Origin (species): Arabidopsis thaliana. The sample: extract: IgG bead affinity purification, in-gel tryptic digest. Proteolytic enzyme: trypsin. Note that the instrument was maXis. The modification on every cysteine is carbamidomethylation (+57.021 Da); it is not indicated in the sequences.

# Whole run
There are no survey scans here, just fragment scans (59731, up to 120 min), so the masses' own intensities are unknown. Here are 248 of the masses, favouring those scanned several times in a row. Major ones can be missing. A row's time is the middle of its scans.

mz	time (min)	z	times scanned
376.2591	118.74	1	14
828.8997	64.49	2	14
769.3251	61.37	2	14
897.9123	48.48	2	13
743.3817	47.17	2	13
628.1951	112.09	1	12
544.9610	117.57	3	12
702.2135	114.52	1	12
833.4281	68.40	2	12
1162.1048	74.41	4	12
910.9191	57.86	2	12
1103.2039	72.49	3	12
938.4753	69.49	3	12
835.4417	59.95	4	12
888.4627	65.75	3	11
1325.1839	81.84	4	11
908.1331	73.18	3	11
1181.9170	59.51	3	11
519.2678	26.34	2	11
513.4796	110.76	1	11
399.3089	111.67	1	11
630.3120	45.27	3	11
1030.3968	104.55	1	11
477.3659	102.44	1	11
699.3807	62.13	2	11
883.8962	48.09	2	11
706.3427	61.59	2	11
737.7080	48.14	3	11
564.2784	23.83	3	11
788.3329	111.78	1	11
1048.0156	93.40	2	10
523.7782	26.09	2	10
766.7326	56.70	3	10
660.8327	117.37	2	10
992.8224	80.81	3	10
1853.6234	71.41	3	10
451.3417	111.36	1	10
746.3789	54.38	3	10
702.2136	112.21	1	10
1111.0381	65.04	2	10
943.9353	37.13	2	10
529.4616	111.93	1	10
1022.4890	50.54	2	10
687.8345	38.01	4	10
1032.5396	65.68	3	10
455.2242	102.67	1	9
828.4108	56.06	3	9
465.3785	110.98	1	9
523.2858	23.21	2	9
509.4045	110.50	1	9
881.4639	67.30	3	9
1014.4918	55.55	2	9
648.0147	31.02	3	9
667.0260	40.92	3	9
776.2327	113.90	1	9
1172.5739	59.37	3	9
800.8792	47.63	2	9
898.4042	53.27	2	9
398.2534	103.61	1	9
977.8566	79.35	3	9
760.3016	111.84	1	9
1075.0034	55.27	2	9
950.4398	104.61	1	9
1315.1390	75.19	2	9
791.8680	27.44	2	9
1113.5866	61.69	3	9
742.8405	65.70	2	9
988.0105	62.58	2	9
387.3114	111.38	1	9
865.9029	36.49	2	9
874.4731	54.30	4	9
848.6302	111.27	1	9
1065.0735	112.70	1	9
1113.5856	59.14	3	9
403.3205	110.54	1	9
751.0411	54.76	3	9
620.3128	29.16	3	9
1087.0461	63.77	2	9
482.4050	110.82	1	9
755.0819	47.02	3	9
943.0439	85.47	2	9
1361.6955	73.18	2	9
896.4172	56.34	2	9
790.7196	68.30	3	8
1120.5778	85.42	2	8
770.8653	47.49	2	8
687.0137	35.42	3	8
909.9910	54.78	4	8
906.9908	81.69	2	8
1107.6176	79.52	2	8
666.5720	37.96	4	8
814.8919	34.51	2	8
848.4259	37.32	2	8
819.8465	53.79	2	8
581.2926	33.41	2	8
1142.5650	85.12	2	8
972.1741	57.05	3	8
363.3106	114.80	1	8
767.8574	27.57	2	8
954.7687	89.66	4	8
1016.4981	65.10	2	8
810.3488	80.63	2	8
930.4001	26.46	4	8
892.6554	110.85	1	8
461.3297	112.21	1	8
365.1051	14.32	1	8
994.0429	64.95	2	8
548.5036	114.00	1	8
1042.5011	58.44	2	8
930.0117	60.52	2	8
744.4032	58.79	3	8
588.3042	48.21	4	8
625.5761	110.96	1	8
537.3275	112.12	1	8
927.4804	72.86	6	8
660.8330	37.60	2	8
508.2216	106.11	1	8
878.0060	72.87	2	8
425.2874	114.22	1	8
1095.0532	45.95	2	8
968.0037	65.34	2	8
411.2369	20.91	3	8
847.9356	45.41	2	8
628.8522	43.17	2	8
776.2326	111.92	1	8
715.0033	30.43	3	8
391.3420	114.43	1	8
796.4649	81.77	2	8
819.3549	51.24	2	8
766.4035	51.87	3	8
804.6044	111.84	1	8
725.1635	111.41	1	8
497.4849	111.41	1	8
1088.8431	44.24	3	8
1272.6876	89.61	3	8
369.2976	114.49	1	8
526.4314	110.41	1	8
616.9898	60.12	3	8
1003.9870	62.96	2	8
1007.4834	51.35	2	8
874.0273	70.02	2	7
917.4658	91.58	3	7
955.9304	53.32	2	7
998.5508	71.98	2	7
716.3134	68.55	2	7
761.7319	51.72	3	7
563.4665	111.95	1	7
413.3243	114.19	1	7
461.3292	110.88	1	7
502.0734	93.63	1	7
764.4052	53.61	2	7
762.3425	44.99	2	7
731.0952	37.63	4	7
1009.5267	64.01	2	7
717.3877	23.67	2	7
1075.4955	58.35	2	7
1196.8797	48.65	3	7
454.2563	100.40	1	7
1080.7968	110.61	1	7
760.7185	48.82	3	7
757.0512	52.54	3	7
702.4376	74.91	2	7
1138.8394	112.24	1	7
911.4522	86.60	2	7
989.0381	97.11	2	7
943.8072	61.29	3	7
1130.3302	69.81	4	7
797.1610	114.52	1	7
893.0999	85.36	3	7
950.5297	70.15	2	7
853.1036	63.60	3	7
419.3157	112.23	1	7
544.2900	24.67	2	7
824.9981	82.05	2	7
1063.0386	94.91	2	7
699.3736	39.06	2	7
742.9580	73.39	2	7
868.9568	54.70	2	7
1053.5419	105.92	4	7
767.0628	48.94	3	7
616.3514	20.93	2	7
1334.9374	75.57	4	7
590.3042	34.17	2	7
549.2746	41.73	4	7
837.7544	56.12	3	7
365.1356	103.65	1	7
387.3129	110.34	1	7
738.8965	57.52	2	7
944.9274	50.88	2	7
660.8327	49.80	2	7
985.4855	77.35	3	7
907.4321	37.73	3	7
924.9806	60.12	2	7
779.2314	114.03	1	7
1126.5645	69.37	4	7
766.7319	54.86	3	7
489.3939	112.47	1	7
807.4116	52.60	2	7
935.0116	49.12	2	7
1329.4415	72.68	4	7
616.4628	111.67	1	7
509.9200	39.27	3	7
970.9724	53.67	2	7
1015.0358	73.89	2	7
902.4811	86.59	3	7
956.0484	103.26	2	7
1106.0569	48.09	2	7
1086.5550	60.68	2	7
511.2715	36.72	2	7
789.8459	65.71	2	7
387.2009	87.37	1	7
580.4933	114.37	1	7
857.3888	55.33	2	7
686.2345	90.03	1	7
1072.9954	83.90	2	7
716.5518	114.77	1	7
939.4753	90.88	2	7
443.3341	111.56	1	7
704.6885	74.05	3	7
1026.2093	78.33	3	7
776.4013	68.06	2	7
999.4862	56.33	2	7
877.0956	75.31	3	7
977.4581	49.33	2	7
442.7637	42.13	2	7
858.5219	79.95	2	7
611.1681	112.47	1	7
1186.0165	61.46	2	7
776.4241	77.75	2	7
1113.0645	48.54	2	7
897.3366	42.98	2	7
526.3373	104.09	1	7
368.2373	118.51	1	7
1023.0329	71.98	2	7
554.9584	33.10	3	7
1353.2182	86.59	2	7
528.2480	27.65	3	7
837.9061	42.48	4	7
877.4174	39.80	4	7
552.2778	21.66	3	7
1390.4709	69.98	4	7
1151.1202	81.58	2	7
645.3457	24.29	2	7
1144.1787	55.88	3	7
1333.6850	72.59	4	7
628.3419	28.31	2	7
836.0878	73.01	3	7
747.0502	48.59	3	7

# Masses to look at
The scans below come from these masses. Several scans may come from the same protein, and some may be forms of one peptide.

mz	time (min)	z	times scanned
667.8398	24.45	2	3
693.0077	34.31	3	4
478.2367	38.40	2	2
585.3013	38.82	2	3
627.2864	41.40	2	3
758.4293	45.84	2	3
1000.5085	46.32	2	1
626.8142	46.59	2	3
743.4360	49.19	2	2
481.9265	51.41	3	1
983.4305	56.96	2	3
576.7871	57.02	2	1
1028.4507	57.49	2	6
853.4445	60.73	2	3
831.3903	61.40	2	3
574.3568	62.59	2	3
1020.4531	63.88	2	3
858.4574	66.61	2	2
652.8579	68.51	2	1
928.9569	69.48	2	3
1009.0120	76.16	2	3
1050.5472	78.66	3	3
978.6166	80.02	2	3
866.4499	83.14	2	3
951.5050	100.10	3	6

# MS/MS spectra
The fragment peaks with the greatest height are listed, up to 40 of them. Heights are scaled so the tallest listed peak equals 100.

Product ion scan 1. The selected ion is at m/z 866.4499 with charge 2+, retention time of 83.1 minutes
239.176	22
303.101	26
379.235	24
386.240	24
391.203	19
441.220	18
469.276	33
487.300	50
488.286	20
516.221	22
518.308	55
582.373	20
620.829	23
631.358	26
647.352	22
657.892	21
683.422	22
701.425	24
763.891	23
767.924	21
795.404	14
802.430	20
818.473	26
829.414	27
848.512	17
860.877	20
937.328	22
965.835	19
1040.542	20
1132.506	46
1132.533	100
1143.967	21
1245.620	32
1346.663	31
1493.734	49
Match: (+26)-VLFTLTDGPDEPFVR (0.90)
Peaks accounted for: b2 239.18 | b3 386.24 | b4-18 469.28 | b4 487.30 | y4 518.31 | b5-18 582.37 | y5 647.35 | b6-18 683.42 | b6 701.43 | y14-17^2 795.40 | y10 1132.53 | y11 1245.62 | y12 1346.66 | y13 1493.73

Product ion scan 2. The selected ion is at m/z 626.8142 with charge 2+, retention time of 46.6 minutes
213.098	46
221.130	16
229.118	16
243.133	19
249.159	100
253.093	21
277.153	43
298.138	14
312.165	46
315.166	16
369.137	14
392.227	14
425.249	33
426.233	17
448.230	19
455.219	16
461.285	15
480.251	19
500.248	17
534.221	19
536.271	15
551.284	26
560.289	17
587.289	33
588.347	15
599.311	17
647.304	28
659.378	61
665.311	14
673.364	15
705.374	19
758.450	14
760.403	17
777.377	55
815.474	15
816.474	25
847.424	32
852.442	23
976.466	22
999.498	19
Match: YLESSTFLVGH (0.99)
Peaks accounted for: y2 213.10 | a2 249.16 | b2 277.15 | y3 312.17 | y4 425.25 | y10-18^2 536.27 | y6 673.36 | y7 760.40 | y8 847.42 | y9 976.47

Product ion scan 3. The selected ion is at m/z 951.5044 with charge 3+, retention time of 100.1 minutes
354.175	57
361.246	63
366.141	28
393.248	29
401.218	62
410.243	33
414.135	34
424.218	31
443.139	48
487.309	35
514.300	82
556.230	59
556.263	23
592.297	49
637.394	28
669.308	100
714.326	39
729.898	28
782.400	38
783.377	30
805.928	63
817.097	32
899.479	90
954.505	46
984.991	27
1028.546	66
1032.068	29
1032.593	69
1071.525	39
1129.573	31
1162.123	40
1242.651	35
Match: LTWLPDTNELVNLTLTEFDYLITK (0.90)
Peaks accounted for: y3 361.25 | b3 401.22 | b4 514.30 | y5 637.39 | y7 899.48 | y8 1028.55 | y9 1129.57 | y10 1242.65

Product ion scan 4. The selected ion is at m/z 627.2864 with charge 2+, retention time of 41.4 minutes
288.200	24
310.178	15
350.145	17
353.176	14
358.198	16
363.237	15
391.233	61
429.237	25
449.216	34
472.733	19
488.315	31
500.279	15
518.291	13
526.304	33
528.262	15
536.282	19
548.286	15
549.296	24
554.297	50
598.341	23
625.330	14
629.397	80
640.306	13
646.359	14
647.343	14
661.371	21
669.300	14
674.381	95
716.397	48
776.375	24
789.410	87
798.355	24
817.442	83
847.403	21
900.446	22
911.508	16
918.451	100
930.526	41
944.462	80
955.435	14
Match: DGYEDGESILR (0.99)
Peaks accounted for: y2 288.20 | y4 488.32 | y6 674.38 | y7 789.41 | y8-18 900.45 | y8 918.45

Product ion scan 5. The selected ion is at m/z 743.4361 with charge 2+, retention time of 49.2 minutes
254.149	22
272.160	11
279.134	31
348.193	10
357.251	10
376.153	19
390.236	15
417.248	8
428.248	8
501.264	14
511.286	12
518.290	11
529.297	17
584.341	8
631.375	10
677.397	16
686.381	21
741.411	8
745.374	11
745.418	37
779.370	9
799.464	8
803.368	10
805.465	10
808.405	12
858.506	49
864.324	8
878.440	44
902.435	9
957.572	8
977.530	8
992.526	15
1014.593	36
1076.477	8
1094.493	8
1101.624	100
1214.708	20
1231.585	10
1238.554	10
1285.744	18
Match: VTALSGVLNLQGSVK (0.99)
Peaks accounted for: b3-18 254.15 | b3 272.16 | y4 390.24 | y5-17 501.26 | b6-18 511.29 | y5 518.29 | b6 529.30 | y6 631.38 | y7 745.42 | y8 858.51 | y9 957.57 | y10 1014.59 | y11 1101.62 | y12 1214.71 | y13 1285.74

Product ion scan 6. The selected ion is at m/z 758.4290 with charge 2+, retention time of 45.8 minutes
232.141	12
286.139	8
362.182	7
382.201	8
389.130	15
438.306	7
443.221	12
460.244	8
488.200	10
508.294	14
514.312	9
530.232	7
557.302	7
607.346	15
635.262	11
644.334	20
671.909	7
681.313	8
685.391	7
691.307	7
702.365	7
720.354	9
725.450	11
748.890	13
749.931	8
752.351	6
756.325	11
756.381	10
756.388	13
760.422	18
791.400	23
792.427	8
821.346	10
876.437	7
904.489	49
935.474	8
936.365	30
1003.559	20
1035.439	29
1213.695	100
Match: SSKPIVLFSIPDGR (0.99)
Peaks accounted for: y2 232.14 | b3-17 286.14 | b4-18 382.20 | int(KPIV) 438.31 | y5 557.30 | y11^2 607.35 | y6 644.33 | b7 725.45 | precursor-17^2 749.93 | y7 791.40 | y8 904.49 | y9 1003.56 | y11 1213.70

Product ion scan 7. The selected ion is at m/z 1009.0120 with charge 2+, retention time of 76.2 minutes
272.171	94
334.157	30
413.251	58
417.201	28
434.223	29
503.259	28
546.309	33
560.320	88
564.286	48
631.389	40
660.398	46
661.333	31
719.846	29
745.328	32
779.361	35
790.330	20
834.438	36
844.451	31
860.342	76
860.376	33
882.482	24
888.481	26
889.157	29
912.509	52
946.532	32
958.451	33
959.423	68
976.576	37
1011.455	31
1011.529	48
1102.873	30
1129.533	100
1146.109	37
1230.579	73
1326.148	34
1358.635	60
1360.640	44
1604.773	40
Match: LLWFVQTGLVDGWDDPR (0.99)
Peaks accounted for: y2 272.17 | int(WF) 334.16 | b3 413.25 | int(LWFV) 546.31 | b4 560.32 | y6 745.33 | y7 860.34 | y8 959.42 | y10 1129.53 | y11 1230.58 | y12 1358.64 | y14 1604.77

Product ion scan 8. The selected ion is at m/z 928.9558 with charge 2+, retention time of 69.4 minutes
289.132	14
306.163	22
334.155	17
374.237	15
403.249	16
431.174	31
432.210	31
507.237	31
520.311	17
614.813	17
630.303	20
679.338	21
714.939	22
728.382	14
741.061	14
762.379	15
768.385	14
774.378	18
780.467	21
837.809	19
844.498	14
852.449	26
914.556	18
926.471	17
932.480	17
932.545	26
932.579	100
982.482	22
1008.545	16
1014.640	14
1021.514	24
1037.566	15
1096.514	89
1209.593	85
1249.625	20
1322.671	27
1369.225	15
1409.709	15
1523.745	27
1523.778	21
Match: WFNSILDEYSEVLNK (0.99)
Peaks accounted for: a2 306.16 | b2 334.16 | y3 374.24 | b3-17 431.17 | b5-18 630.30 | y13^2 762.38 | y7 852.45 | y9 1096.51 | y10 1209.59 | y11 1322.67 | y12 1409.71 | y13 1523.75

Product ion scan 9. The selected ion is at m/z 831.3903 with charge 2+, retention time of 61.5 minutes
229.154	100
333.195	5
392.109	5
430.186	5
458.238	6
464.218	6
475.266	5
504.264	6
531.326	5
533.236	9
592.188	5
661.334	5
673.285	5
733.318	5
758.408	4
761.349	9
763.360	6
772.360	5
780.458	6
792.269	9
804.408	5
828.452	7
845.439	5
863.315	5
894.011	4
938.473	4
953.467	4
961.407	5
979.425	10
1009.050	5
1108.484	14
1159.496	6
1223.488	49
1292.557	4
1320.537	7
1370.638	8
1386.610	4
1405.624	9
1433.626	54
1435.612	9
Match: none found

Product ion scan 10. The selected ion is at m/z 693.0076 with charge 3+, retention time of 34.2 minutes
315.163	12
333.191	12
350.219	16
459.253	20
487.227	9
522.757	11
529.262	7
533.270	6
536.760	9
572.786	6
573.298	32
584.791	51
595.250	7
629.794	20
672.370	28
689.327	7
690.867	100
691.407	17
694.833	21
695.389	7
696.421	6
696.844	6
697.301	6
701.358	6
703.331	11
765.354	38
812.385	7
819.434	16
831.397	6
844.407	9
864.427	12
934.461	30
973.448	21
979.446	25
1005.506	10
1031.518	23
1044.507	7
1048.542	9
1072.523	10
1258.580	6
Match: KKLEDDDEVADFVNPNTK (0.90)
Peaks accounted for: y4 459.25 | b8^2 487.23 | b9^2 536.76 | y5 573.30 | b11^2 629.79 | y6 672.37 | b12^2 703.33 | y7 819.43 | b7 844.41 | y8 934.46 | b8 973.45 | y9 1005.51 | b9 1072.52 | b11 1258.58

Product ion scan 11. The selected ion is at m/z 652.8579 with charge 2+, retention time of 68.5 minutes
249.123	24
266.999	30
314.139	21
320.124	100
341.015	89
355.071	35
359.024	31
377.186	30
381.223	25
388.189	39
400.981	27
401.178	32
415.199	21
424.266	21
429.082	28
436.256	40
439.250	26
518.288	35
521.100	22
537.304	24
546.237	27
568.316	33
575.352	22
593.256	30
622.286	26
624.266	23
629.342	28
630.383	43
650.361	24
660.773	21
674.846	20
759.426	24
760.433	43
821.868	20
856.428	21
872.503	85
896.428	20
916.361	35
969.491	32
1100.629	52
Match: GFDILEGLIAEK (0.90)
Peaks accounted for: b3 320.12 | b4-18 415.20 | y6 630.38 | y7 759.43 | y8 872.50 | y10 1100.63

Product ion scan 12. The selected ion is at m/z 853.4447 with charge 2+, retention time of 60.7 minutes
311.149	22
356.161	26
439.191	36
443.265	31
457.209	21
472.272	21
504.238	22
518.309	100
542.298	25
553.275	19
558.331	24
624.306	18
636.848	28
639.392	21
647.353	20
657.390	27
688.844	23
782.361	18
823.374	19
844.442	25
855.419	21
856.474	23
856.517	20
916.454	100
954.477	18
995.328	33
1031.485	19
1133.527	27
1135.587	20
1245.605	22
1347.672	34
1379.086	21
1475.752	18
Against scan 1, this peptide measures about 26.01 Da lighter. Shared peaks include scan 1's y4, y5 and y11.
Match: VLFTLTDGPDEPFVR (0.90)
Peaks accounted for: b4-18 443.27 | y4 518.31 | y5 647.35 | precursor-18^2 844.44 | y8 916.45 | y9 1031.49 | y11 1245.61

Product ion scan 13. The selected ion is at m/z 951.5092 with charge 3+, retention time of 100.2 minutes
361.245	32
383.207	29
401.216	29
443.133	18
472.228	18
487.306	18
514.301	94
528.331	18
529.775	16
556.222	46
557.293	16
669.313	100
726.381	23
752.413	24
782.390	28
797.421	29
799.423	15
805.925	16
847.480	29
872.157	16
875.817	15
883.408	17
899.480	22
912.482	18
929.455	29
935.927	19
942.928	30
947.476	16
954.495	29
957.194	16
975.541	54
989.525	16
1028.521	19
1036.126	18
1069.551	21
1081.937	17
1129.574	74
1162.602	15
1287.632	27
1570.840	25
Same precursor as scan 3 and at about the same time. Shared peaks include that scan's b3, b4, y3, y7 and y9.
Match: LTWLPDTNELVNLTLTEFDYLITK (0.90)
Peaks accounted for: y3 361.25 | b3-18 383.21 | b3 401.22 | b4 514.30 | b6 726.38 | y6 752.41 | y7 899.48 | y8 1028.52 | y9 1129.57 | y13 1570.84

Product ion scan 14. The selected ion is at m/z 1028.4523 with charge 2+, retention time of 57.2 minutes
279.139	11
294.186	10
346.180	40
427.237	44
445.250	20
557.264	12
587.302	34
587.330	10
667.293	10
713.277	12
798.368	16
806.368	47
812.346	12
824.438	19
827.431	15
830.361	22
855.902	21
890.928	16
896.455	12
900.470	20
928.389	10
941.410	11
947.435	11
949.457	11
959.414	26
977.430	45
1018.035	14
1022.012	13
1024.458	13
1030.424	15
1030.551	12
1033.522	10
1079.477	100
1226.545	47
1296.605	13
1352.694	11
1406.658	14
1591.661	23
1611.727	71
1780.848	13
Match: VTYTSDYFPELM(ox)DMAEK (0.60) or VTYTSDYFPELMDM(ox)AEK (0.30)
The fragments leave the site open.
Peaks accounted for (top candidate): b3-18 346.18 | b6 667.29 | b7-18 812.35 | b7 830.36 | y15^2 928.39 | b8-18 959.41 | b8 977.43 | y9 1079.48 | y10 1226.55 | y13 1591.66

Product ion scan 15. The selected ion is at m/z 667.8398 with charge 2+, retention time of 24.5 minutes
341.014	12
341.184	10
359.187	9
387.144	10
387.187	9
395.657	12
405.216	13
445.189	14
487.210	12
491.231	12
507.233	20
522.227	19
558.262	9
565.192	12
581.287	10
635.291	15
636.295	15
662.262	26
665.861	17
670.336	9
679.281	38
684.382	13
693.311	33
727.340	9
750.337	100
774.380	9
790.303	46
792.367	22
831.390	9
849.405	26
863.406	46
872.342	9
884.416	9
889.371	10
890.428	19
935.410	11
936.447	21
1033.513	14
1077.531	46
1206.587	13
Match: KETLALGDSNMR (0.99)
Peaks accounted for: b3-18 341.18 | b3 359.19 | y4 507.23 | y6-17 662.26 | y6 679.28 | y7 792.37 | y8 863.41 | y10 1077.53 | y11 1206.59
Probable second peptide in the scan: M(ox)VGENNEVTASVGGGSSGNSK (3+), giving y7 636.30 | y8 693.31 | y9 750.34 | b7 790.30 | y10 849.41 | b8 889.37

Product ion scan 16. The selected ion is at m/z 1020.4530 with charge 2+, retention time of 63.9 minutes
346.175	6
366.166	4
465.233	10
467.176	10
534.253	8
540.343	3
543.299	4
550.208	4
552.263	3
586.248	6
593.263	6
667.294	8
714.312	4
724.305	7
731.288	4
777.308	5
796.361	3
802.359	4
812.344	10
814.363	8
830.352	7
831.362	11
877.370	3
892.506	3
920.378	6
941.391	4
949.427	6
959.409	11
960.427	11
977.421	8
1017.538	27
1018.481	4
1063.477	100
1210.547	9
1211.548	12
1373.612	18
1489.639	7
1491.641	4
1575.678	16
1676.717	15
Match: VTYTSDYFPELMDMAEK (0.99)
Peaks accounted for: b3-18 346.18 | int(TYT) 366.17 | b4 465.23 | int(YTSD) 467.18 | b5-18 534.25 | b5 552.26 | y5 593.26 | b6 667.29 | y6 724.31 | a7 802.36 | b7-18 812.34 | b7 830.35 | y15^2 920.38 | a8 949.43 | b8-18 959.41 | b8 977.42 | y9 1063.48 | y10 1210.55 | y10 M+1 1211.55 | y11 1373.61 | y13 1575.68 | y14 1676.72

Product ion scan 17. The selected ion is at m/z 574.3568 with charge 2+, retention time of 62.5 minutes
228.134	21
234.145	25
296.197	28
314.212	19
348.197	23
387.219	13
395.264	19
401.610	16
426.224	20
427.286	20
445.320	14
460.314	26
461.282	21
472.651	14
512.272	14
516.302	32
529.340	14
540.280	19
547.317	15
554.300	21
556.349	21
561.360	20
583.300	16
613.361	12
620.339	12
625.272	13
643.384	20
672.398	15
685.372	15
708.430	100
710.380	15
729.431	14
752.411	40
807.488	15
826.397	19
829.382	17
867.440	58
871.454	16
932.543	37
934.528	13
Match: LNLVFTLLSK (0.99)
Peaks accounted for: b2 228.13 | y2 234.15 | y4 460.31 | y5 561.36 | y6 708.43

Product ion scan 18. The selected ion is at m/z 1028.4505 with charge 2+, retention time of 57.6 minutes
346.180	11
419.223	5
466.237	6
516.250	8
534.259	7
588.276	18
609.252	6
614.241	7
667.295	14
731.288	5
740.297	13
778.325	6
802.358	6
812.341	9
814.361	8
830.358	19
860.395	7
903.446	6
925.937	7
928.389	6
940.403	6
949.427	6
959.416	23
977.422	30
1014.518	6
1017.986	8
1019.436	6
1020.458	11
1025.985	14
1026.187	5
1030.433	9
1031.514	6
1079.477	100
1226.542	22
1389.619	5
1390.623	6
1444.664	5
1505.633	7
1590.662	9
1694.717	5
Against scan 16, the neutral mass is about 15.99 Da heavier. Recurring here: that scan's b6, b7 and b8. Shifted by that mass: that scan's y5 to 609.25, y6 to 740.30, y9 to 1079.48, y10 to 1226.54, y11 to 1389.62.
Match: VTYTSDYFPELMDM(ox)AEK (0.80) or VTYTSDYFPELM(ox)DMAEK (0.05)
The fragments leave the site open.
Peaks accounted for (top candidate): b3-18 346.18 | b5-18 534.26 | y5 609.25 | b6 667.30 | y6 740.30 | a7 802.36 | b7-18 812.34 | b7 830.36 | y15^2 928.39 | a8 949.43 | b8-18 959.42 | b8 977.42 | precursor-18^2 1019.44 | y9 1079.48 | y10 1226.54 | y11 1389.62 | y11 M+1 1390.62

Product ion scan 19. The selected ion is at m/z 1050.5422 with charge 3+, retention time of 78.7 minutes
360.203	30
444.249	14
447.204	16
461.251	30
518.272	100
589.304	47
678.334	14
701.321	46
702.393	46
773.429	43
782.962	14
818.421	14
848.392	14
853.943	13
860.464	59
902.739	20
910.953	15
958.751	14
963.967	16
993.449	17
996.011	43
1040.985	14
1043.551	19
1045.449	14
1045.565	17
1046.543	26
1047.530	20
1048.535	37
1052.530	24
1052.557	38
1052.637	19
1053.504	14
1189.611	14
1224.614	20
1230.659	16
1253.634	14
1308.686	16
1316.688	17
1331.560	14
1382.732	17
Match: YLESSTFLVGHSLSIADVAIWSALAGTGQR (0.90)
Peaks accounted for: y3 360.20 | y4 461.25 | y5 518.27 | y6 589.30 | y7 702.39 | y8 773.43 | y9 860.46 | b17^2 910.95 | b19^2 996.01 | b20-18^2 1043.55 | y10 1046.54 | b20^2 1052.56 | b23^2 1224.61 | y12 1230.66 | b25^2 1316.69

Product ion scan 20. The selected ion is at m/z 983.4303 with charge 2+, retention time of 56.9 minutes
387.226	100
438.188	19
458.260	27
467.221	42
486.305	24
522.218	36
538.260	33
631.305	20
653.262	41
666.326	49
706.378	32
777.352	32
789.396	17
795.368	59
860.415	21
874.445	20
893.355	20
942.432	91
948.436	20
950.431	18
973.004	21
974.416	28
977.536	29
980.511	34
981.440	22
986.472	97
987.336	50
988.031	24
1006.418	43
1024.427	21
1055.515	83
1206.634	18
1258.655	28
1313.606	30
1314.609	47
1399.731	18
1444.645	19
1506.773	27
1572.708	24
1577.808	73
Match: YTEQMEEIFEQAYER (0.99)
Peaks accounted for: y3 467.22 | b4 522.22 | y4 538.26 | b5 653.26 | y5 666.33 | y6-18 777.35 | y6 795.37 | y7 942.43 | precursor-18^2 974.42 | b8-18 1006.42 | b8 1024.43 | y8 1055.52 | y10 1313.61 | y10 M+1 1314.61 | y11 1444.65 | y12 1572.71

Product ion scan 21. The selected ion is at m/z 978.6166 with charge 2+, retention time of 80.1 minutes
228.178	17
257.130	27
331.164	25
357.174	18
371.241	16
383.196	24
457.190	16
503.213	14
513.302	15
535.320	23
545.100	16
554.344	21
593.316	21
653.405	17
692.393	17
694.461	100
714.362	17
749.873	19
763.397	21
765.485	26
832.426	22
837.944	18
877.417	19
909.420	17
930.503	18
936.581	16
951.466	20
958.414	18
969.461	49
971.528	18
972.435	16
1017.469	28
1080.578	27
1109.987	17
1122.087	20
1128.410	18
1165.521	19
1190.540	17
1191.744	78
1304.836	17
Match: VPVGSLVLGIDLVPILPVR (0.60)
Peaks accounted for: y3 371.24 | b6-18 535.32 | y6 694.46 | b8 765.49 | y11 1191.74 | y12 1304.84

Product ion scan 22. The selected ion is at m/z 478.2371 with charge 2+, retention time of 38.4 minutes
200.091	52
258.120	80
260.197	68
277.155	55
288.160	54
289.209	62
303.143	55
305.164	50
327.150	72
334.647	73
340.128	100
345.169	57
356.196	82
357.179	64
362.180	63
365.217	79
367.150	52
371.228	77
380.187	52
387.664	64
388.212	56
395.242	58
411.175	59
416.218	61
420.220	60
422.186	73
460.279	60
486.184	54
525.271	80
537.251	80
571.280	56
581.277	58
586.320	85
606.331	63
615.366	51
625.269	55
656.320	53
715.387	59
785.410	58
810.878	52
Match: none found

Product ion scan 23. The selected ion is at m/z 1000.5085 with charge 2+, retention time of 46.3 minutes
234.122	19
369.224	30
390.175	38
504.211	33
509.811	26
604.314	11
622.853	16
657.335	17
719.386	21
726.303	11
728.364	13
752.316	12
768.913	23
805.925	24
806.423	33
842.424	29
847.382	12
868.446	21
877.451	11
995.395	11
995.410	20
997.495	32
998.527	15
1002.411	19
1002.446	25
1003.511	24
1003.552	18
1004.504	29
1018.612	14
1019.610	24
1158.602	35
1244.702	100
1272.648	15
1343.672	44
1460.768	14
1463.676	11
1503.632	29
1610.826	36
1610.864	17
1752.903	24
Match: NFQPAVANPNSLITDSSPK (0.60)
Peaks accounted for: a2 234.12 | b3 390.18 | b6 657.34 | b7 728.36 | y16^2 805.93 | y16^2 M+1 806.42 | b8 842.42 | y11 1158.60 | y12 1272.65 | y13 1343.67 | y16 1610.83

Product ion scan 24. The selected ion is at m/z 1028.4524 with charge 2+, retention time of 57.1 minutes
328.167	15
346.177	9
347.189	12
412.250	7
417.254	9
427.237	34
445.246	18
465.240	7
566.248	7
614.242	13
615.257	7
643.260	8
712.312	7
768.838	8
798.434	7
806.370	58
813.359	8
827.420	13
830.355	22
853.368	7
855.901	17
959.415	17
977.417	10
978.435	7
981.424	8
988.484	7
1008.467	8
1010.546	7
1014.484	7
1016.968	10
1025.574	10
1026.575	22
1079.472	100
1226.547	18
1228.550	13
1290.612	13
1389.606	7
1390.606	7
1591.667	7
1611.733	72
Against scan 16, the neutral mass is about 16.00 Da heavier. The peaks in common include that scan's b4, b7 and b8. Moved by the same mass: scan 16's y9 to 1079.47, y10 to 1226.55, y11 to 1389.61, y13 to 1591.67.
Match: VTYTSDYFPELM(ox)DMAEK (0.55) or VTYTSDYFPELMDM(ox)AEK (0.35)
The fragments leave the site open.
Peaks accounted for (top candidate): b3-18 346.18 | y3 347.19 | b4 465.24 | b7 830.36 | y7 853.37 | b8-18 959.42 | b8 977.42 | y9 1079.47 | y10 1226.55 | y11 1389.61 | y11 M+1 1390.61 | y13 1591.67

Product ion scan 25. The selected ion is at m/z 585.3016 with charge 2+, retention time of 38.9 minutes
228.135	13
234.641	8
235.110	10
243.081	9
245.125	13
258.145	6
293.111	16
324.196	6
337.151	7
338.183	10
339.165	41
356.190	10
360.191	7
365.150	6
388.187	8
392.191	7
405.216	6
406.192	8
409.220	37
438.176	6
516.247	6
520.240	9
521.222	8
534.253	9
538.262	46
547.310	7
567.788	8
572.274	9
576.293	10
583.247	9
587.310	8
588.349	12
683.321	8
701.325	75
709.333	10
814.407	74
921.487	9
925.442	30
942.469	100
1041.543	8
Match: QVQLYEFSR (0.99)
Peaks accounted for: b2 228.14 | int(FS) 235.11 | y2-17 245.13 | int(YE) 293.11 | b3-18 338.18 | b3-17 339.17 | b3 356.19 | y3-17 392.19 | int(QLY) 405.22 | y3 409.22 | int(QLYE) 534.25 | y4 538.26 | precursor-18^2 576.29 | y5-18 683.32 | y5 701.33 | y6 814.41 | y7-17 925.44 | y7 942.47 | y8 1041.54

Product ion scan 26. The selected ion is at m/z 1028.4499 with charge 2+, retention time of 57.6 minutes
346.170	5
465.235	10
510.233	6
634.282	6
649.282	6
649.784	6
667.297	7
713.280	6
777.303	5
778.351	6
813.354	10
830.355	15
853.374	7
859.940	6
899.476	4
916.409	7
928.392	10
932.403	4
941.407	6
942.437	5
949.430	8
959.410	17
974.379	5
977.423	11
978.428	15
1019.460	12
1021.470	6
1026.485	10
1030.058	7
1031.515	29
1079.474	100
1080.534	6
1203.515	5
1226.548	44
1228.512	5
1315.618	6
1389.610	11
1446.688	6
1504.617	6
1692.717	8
Against scan 16, the neutral mass is about 15.99 Da heavier. The peaks in common include scan 16's b4, b6, b7 and b8. Shifted by that mass, divided by the ion's charge: that scan's y9 to 1079.47, y10 to 1226.55, y11 to 1389.61, y14 to 1692.72, y15^2 to 928.39.
Match: VTYTSDYFPELM(ox)DMAEK (0.55) or VTYTSDYFPELMDM(ox)AEK (0.45)
The fragments leave the site open.
Peaks accounted for (top candidate): b3-18 346.17 | b4 465.24 | b6-18 649.28 | b6 667.30 | b7 830.36 | y7 853.37 | y15^2 928.39 | a8 949.43 | b8-18 959.41 | b8 977.42 | precursor-18^2 1019.46 | y9 1079.47 | b10 1203.52 | y10 1226.55 | y11 1389.61 | y12 1504.62 | y14 1692.72

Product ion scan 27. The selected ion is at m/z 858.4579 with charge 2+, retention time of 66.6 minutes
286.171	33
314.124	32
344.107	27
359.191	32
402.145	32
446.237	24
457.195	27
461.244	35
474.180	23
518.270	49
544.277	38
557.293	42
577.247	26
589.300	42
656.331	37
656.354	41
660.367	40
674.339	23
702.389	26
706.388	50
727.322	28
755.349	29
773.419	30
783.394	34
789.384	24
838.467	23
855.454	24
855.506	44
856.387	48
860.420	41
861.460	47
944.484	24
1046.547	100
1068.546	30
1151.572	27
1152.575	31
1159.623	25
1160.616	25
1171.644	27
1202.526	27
Against scan 19, this peptide measures about 1433.70 Da lighter. Recurring here: that scan's y4, y5, y6, y7, y8 and y10.
Match: SIADVAIWSALAGTGQR (0.90)
Peaks accounted for: y4 461.24 | y5 518.27 | b6 557.29 | y6 589.30 | y13-18^2 656.35 | y7 702.39 | y8 773.42 | y10 1046.55 | y11 1159.62 | y11 M+1 1160.62

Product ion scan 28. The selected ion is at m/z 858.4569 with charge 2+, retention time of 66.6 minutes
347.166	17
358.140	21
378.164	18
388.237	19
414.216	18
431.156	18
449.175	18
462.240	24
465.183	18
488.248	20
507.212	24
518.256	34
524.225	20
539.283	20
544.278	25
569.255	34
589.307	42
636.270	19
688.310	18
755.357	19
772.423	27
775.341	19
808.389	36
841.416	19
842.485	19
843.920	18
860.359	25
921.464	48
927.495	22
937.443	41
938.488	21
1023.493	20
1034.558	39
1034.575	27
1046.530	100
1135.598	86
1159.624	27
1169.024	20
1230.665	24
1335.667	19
Same precursor as scan 27 and at about the same time. Recurring here: scan 27's y6, y10 and y11.
Match: SIADVAIWSALAGTGQR (0.75)
Peaks accounted for: b6-18 539.28 | y6 589.31 | y10 1046.53 | y11 1159.62 | y12 1230.67

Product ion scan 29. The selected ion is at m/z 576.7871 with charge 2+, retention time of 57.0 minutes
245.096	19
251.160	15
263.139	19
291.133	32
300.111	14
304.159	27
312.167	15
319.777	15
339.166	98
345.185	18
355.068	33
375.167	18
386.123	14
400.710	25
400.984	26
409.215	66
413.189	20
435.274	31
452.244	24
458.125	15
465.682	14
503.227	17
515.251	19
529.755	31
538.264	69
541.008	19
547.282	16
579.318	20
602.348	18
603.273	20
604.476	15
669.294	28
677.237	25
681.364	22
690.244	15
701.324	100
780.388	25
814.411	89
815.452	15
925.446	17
Relative to scan 25, the neutral mass is about 17.03 Da lighter. Shared peaks include that scan's y3, y4, y5 and y6. Moved by the same mass: that scan's b3 to 339.17.
Match: (pyro)-QVQLYEFSR (0.99)
Peaks accounted for: b3 339.17 | y3 409.22 | b4 452.24 | y4 538.26 | y5 701.32 | y6 814.41 | y7-17 925.45

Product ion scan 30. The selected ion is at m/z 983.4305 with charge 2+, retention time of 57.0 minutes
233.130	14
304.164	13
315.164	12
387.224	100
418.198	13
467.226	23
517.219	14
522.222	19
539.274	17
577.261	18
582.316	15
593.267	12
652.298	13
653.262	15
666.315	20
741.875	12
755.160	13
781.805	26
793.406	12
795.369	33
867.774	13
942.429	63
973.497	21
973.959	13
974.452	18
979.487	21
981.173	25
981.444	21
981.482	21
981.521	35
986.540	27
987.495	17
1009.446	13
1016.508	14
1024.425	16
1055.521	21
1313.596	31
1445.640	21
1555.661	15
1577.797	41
The same precursor as scan 20 and at about the same time. The peaks in common include that scan's b5, b8, y3, y5, y6, y7, y8 and y10.
Match: YTEQMEEIFEQAYER (0.99)
Peaks accounted for: y2 304.16 | y3 467.23 | b4 522.22 | b5 653.26 | y5 666.32 | y6 795.37 | y7 942.43 | b8 1024.43 | y8 1055.52 | y10 1313.60 | y12-17 1555.66

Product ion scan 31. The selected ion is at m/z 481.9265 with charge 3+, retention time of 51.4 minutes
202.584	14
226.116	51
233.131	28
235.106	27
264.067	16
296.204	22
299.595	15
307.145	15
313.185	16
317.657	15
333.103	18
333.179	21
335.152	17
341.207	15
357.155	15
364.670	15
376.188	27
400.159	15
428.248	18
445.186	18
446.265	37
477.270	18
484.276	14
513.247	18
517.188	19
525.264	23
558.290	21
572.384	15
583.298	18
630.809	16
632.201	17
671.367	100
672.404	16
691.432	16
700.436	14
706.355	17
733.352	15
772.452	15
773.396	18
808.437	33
Match: FLDFIHPQIGEK (0.90)
Peaks accounted for: y3 333.18 | b3 376.19 | y4-18 428.25 | y4 446.27 | int(DFIH) 513.25 | y10-18^2 583.30 | y6 671.37 | b6 773.40 | y7 808.44

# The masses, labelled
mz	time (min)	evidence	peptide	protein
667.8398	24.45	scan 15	KETLALGDSNMR	At5g26710
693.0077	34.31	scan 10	KKLEDDDEVADFVNPNTK	At5g26710
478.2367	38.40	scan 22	unknown	-
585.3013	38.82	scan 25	QVQLYEFSR	At5g26710
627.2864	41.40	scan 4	DGYEDGESILR	Putative rRNA methyltransferase (A0A7G2F2G4)
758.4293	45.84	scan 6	SSKPIVLFSIPDGR	At5g26710
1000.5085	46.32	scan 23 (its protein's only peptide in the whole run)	NFQPAVANPNSLITDSSPK (uncertain)	CDC27B, if the peptide is right (rests on one peptide)
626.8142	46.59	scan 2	YLESSTFLVGH	At5g26710
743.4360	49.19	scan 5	VTALSGVLNLQGSVK	At5g26710
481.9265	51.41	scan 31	FLDFIHPQIGEK	TRM4A
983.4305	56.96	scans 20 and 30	YTEQMEEIFEQAYER	Putative rRNA methyltransferase (A0A7G2F2G4)
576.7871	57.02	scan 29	(pyro)-QVQLYEFSR	At5g26710
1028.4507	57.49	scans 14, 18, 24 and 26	VTYTSDYFPELMDM(ox)AEK (site uncertain)	At5g26710
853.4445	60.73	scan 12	VLFTLTDGPDEPFVR	At5g26710
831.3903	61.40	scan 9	unknown	-
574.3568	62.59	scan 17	LNLVFTLLSK	At5g26710
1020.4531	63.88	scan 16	VTYTSDYFPELMDMAEK	At5g26710
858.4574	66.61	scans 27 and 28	SIADVAIWSALAGTGQR	At5g26710
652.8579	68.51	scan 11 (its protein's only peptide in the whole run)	GFDILEGLIAEK	WAP (rests on one peptide)
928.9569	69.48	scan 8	WFNSILDEYSEVLNK	At5g26710
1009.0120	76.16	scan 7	LLWFVQTGLVDGWDDPR	At5g26710
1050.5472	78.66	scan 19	YLESSTFLVGHSLSIADVAIWSALAGTGQR	At5g26710
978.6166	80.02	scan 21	VPVGSLVLGIDLVPILPVR (uncertain)	Putative rRNA methyltransferase (A0A7G2F2G4), if the peptide is right
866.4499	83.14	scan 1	(+26)-VLFTLTDGPDEPFVR	At5g26710
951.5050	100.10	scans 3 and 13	LTWLPDTNELVNLTLTEFDYLITK	At5g26710

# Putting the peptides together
- Scans 1, 2, 3, 5, 6, 7, 8, 10, 12, 13, 14, 15, 16, 17, 18, 19, 24, 25, 26, 27 and 29: 14 peptides of Glutamate--tRNA ligase, cytoplasmic (At5g26710, O82462). These scans cover residues 107-136, 152-166, 282-298, 433-451, 454-470, 532-546, 605-619, 625-678 and 703-716 of its 719 residues. Scan 28 may belong here too.
- Scans 4, 20 and 30: 2 peptides of Putative rRNA methyltransferase (AT9943_LOCUS16665, A0A7G2F2G4). These scans cover residues 242-252 and 476-490 of its 1516 residues. Scan 21 may belong here too.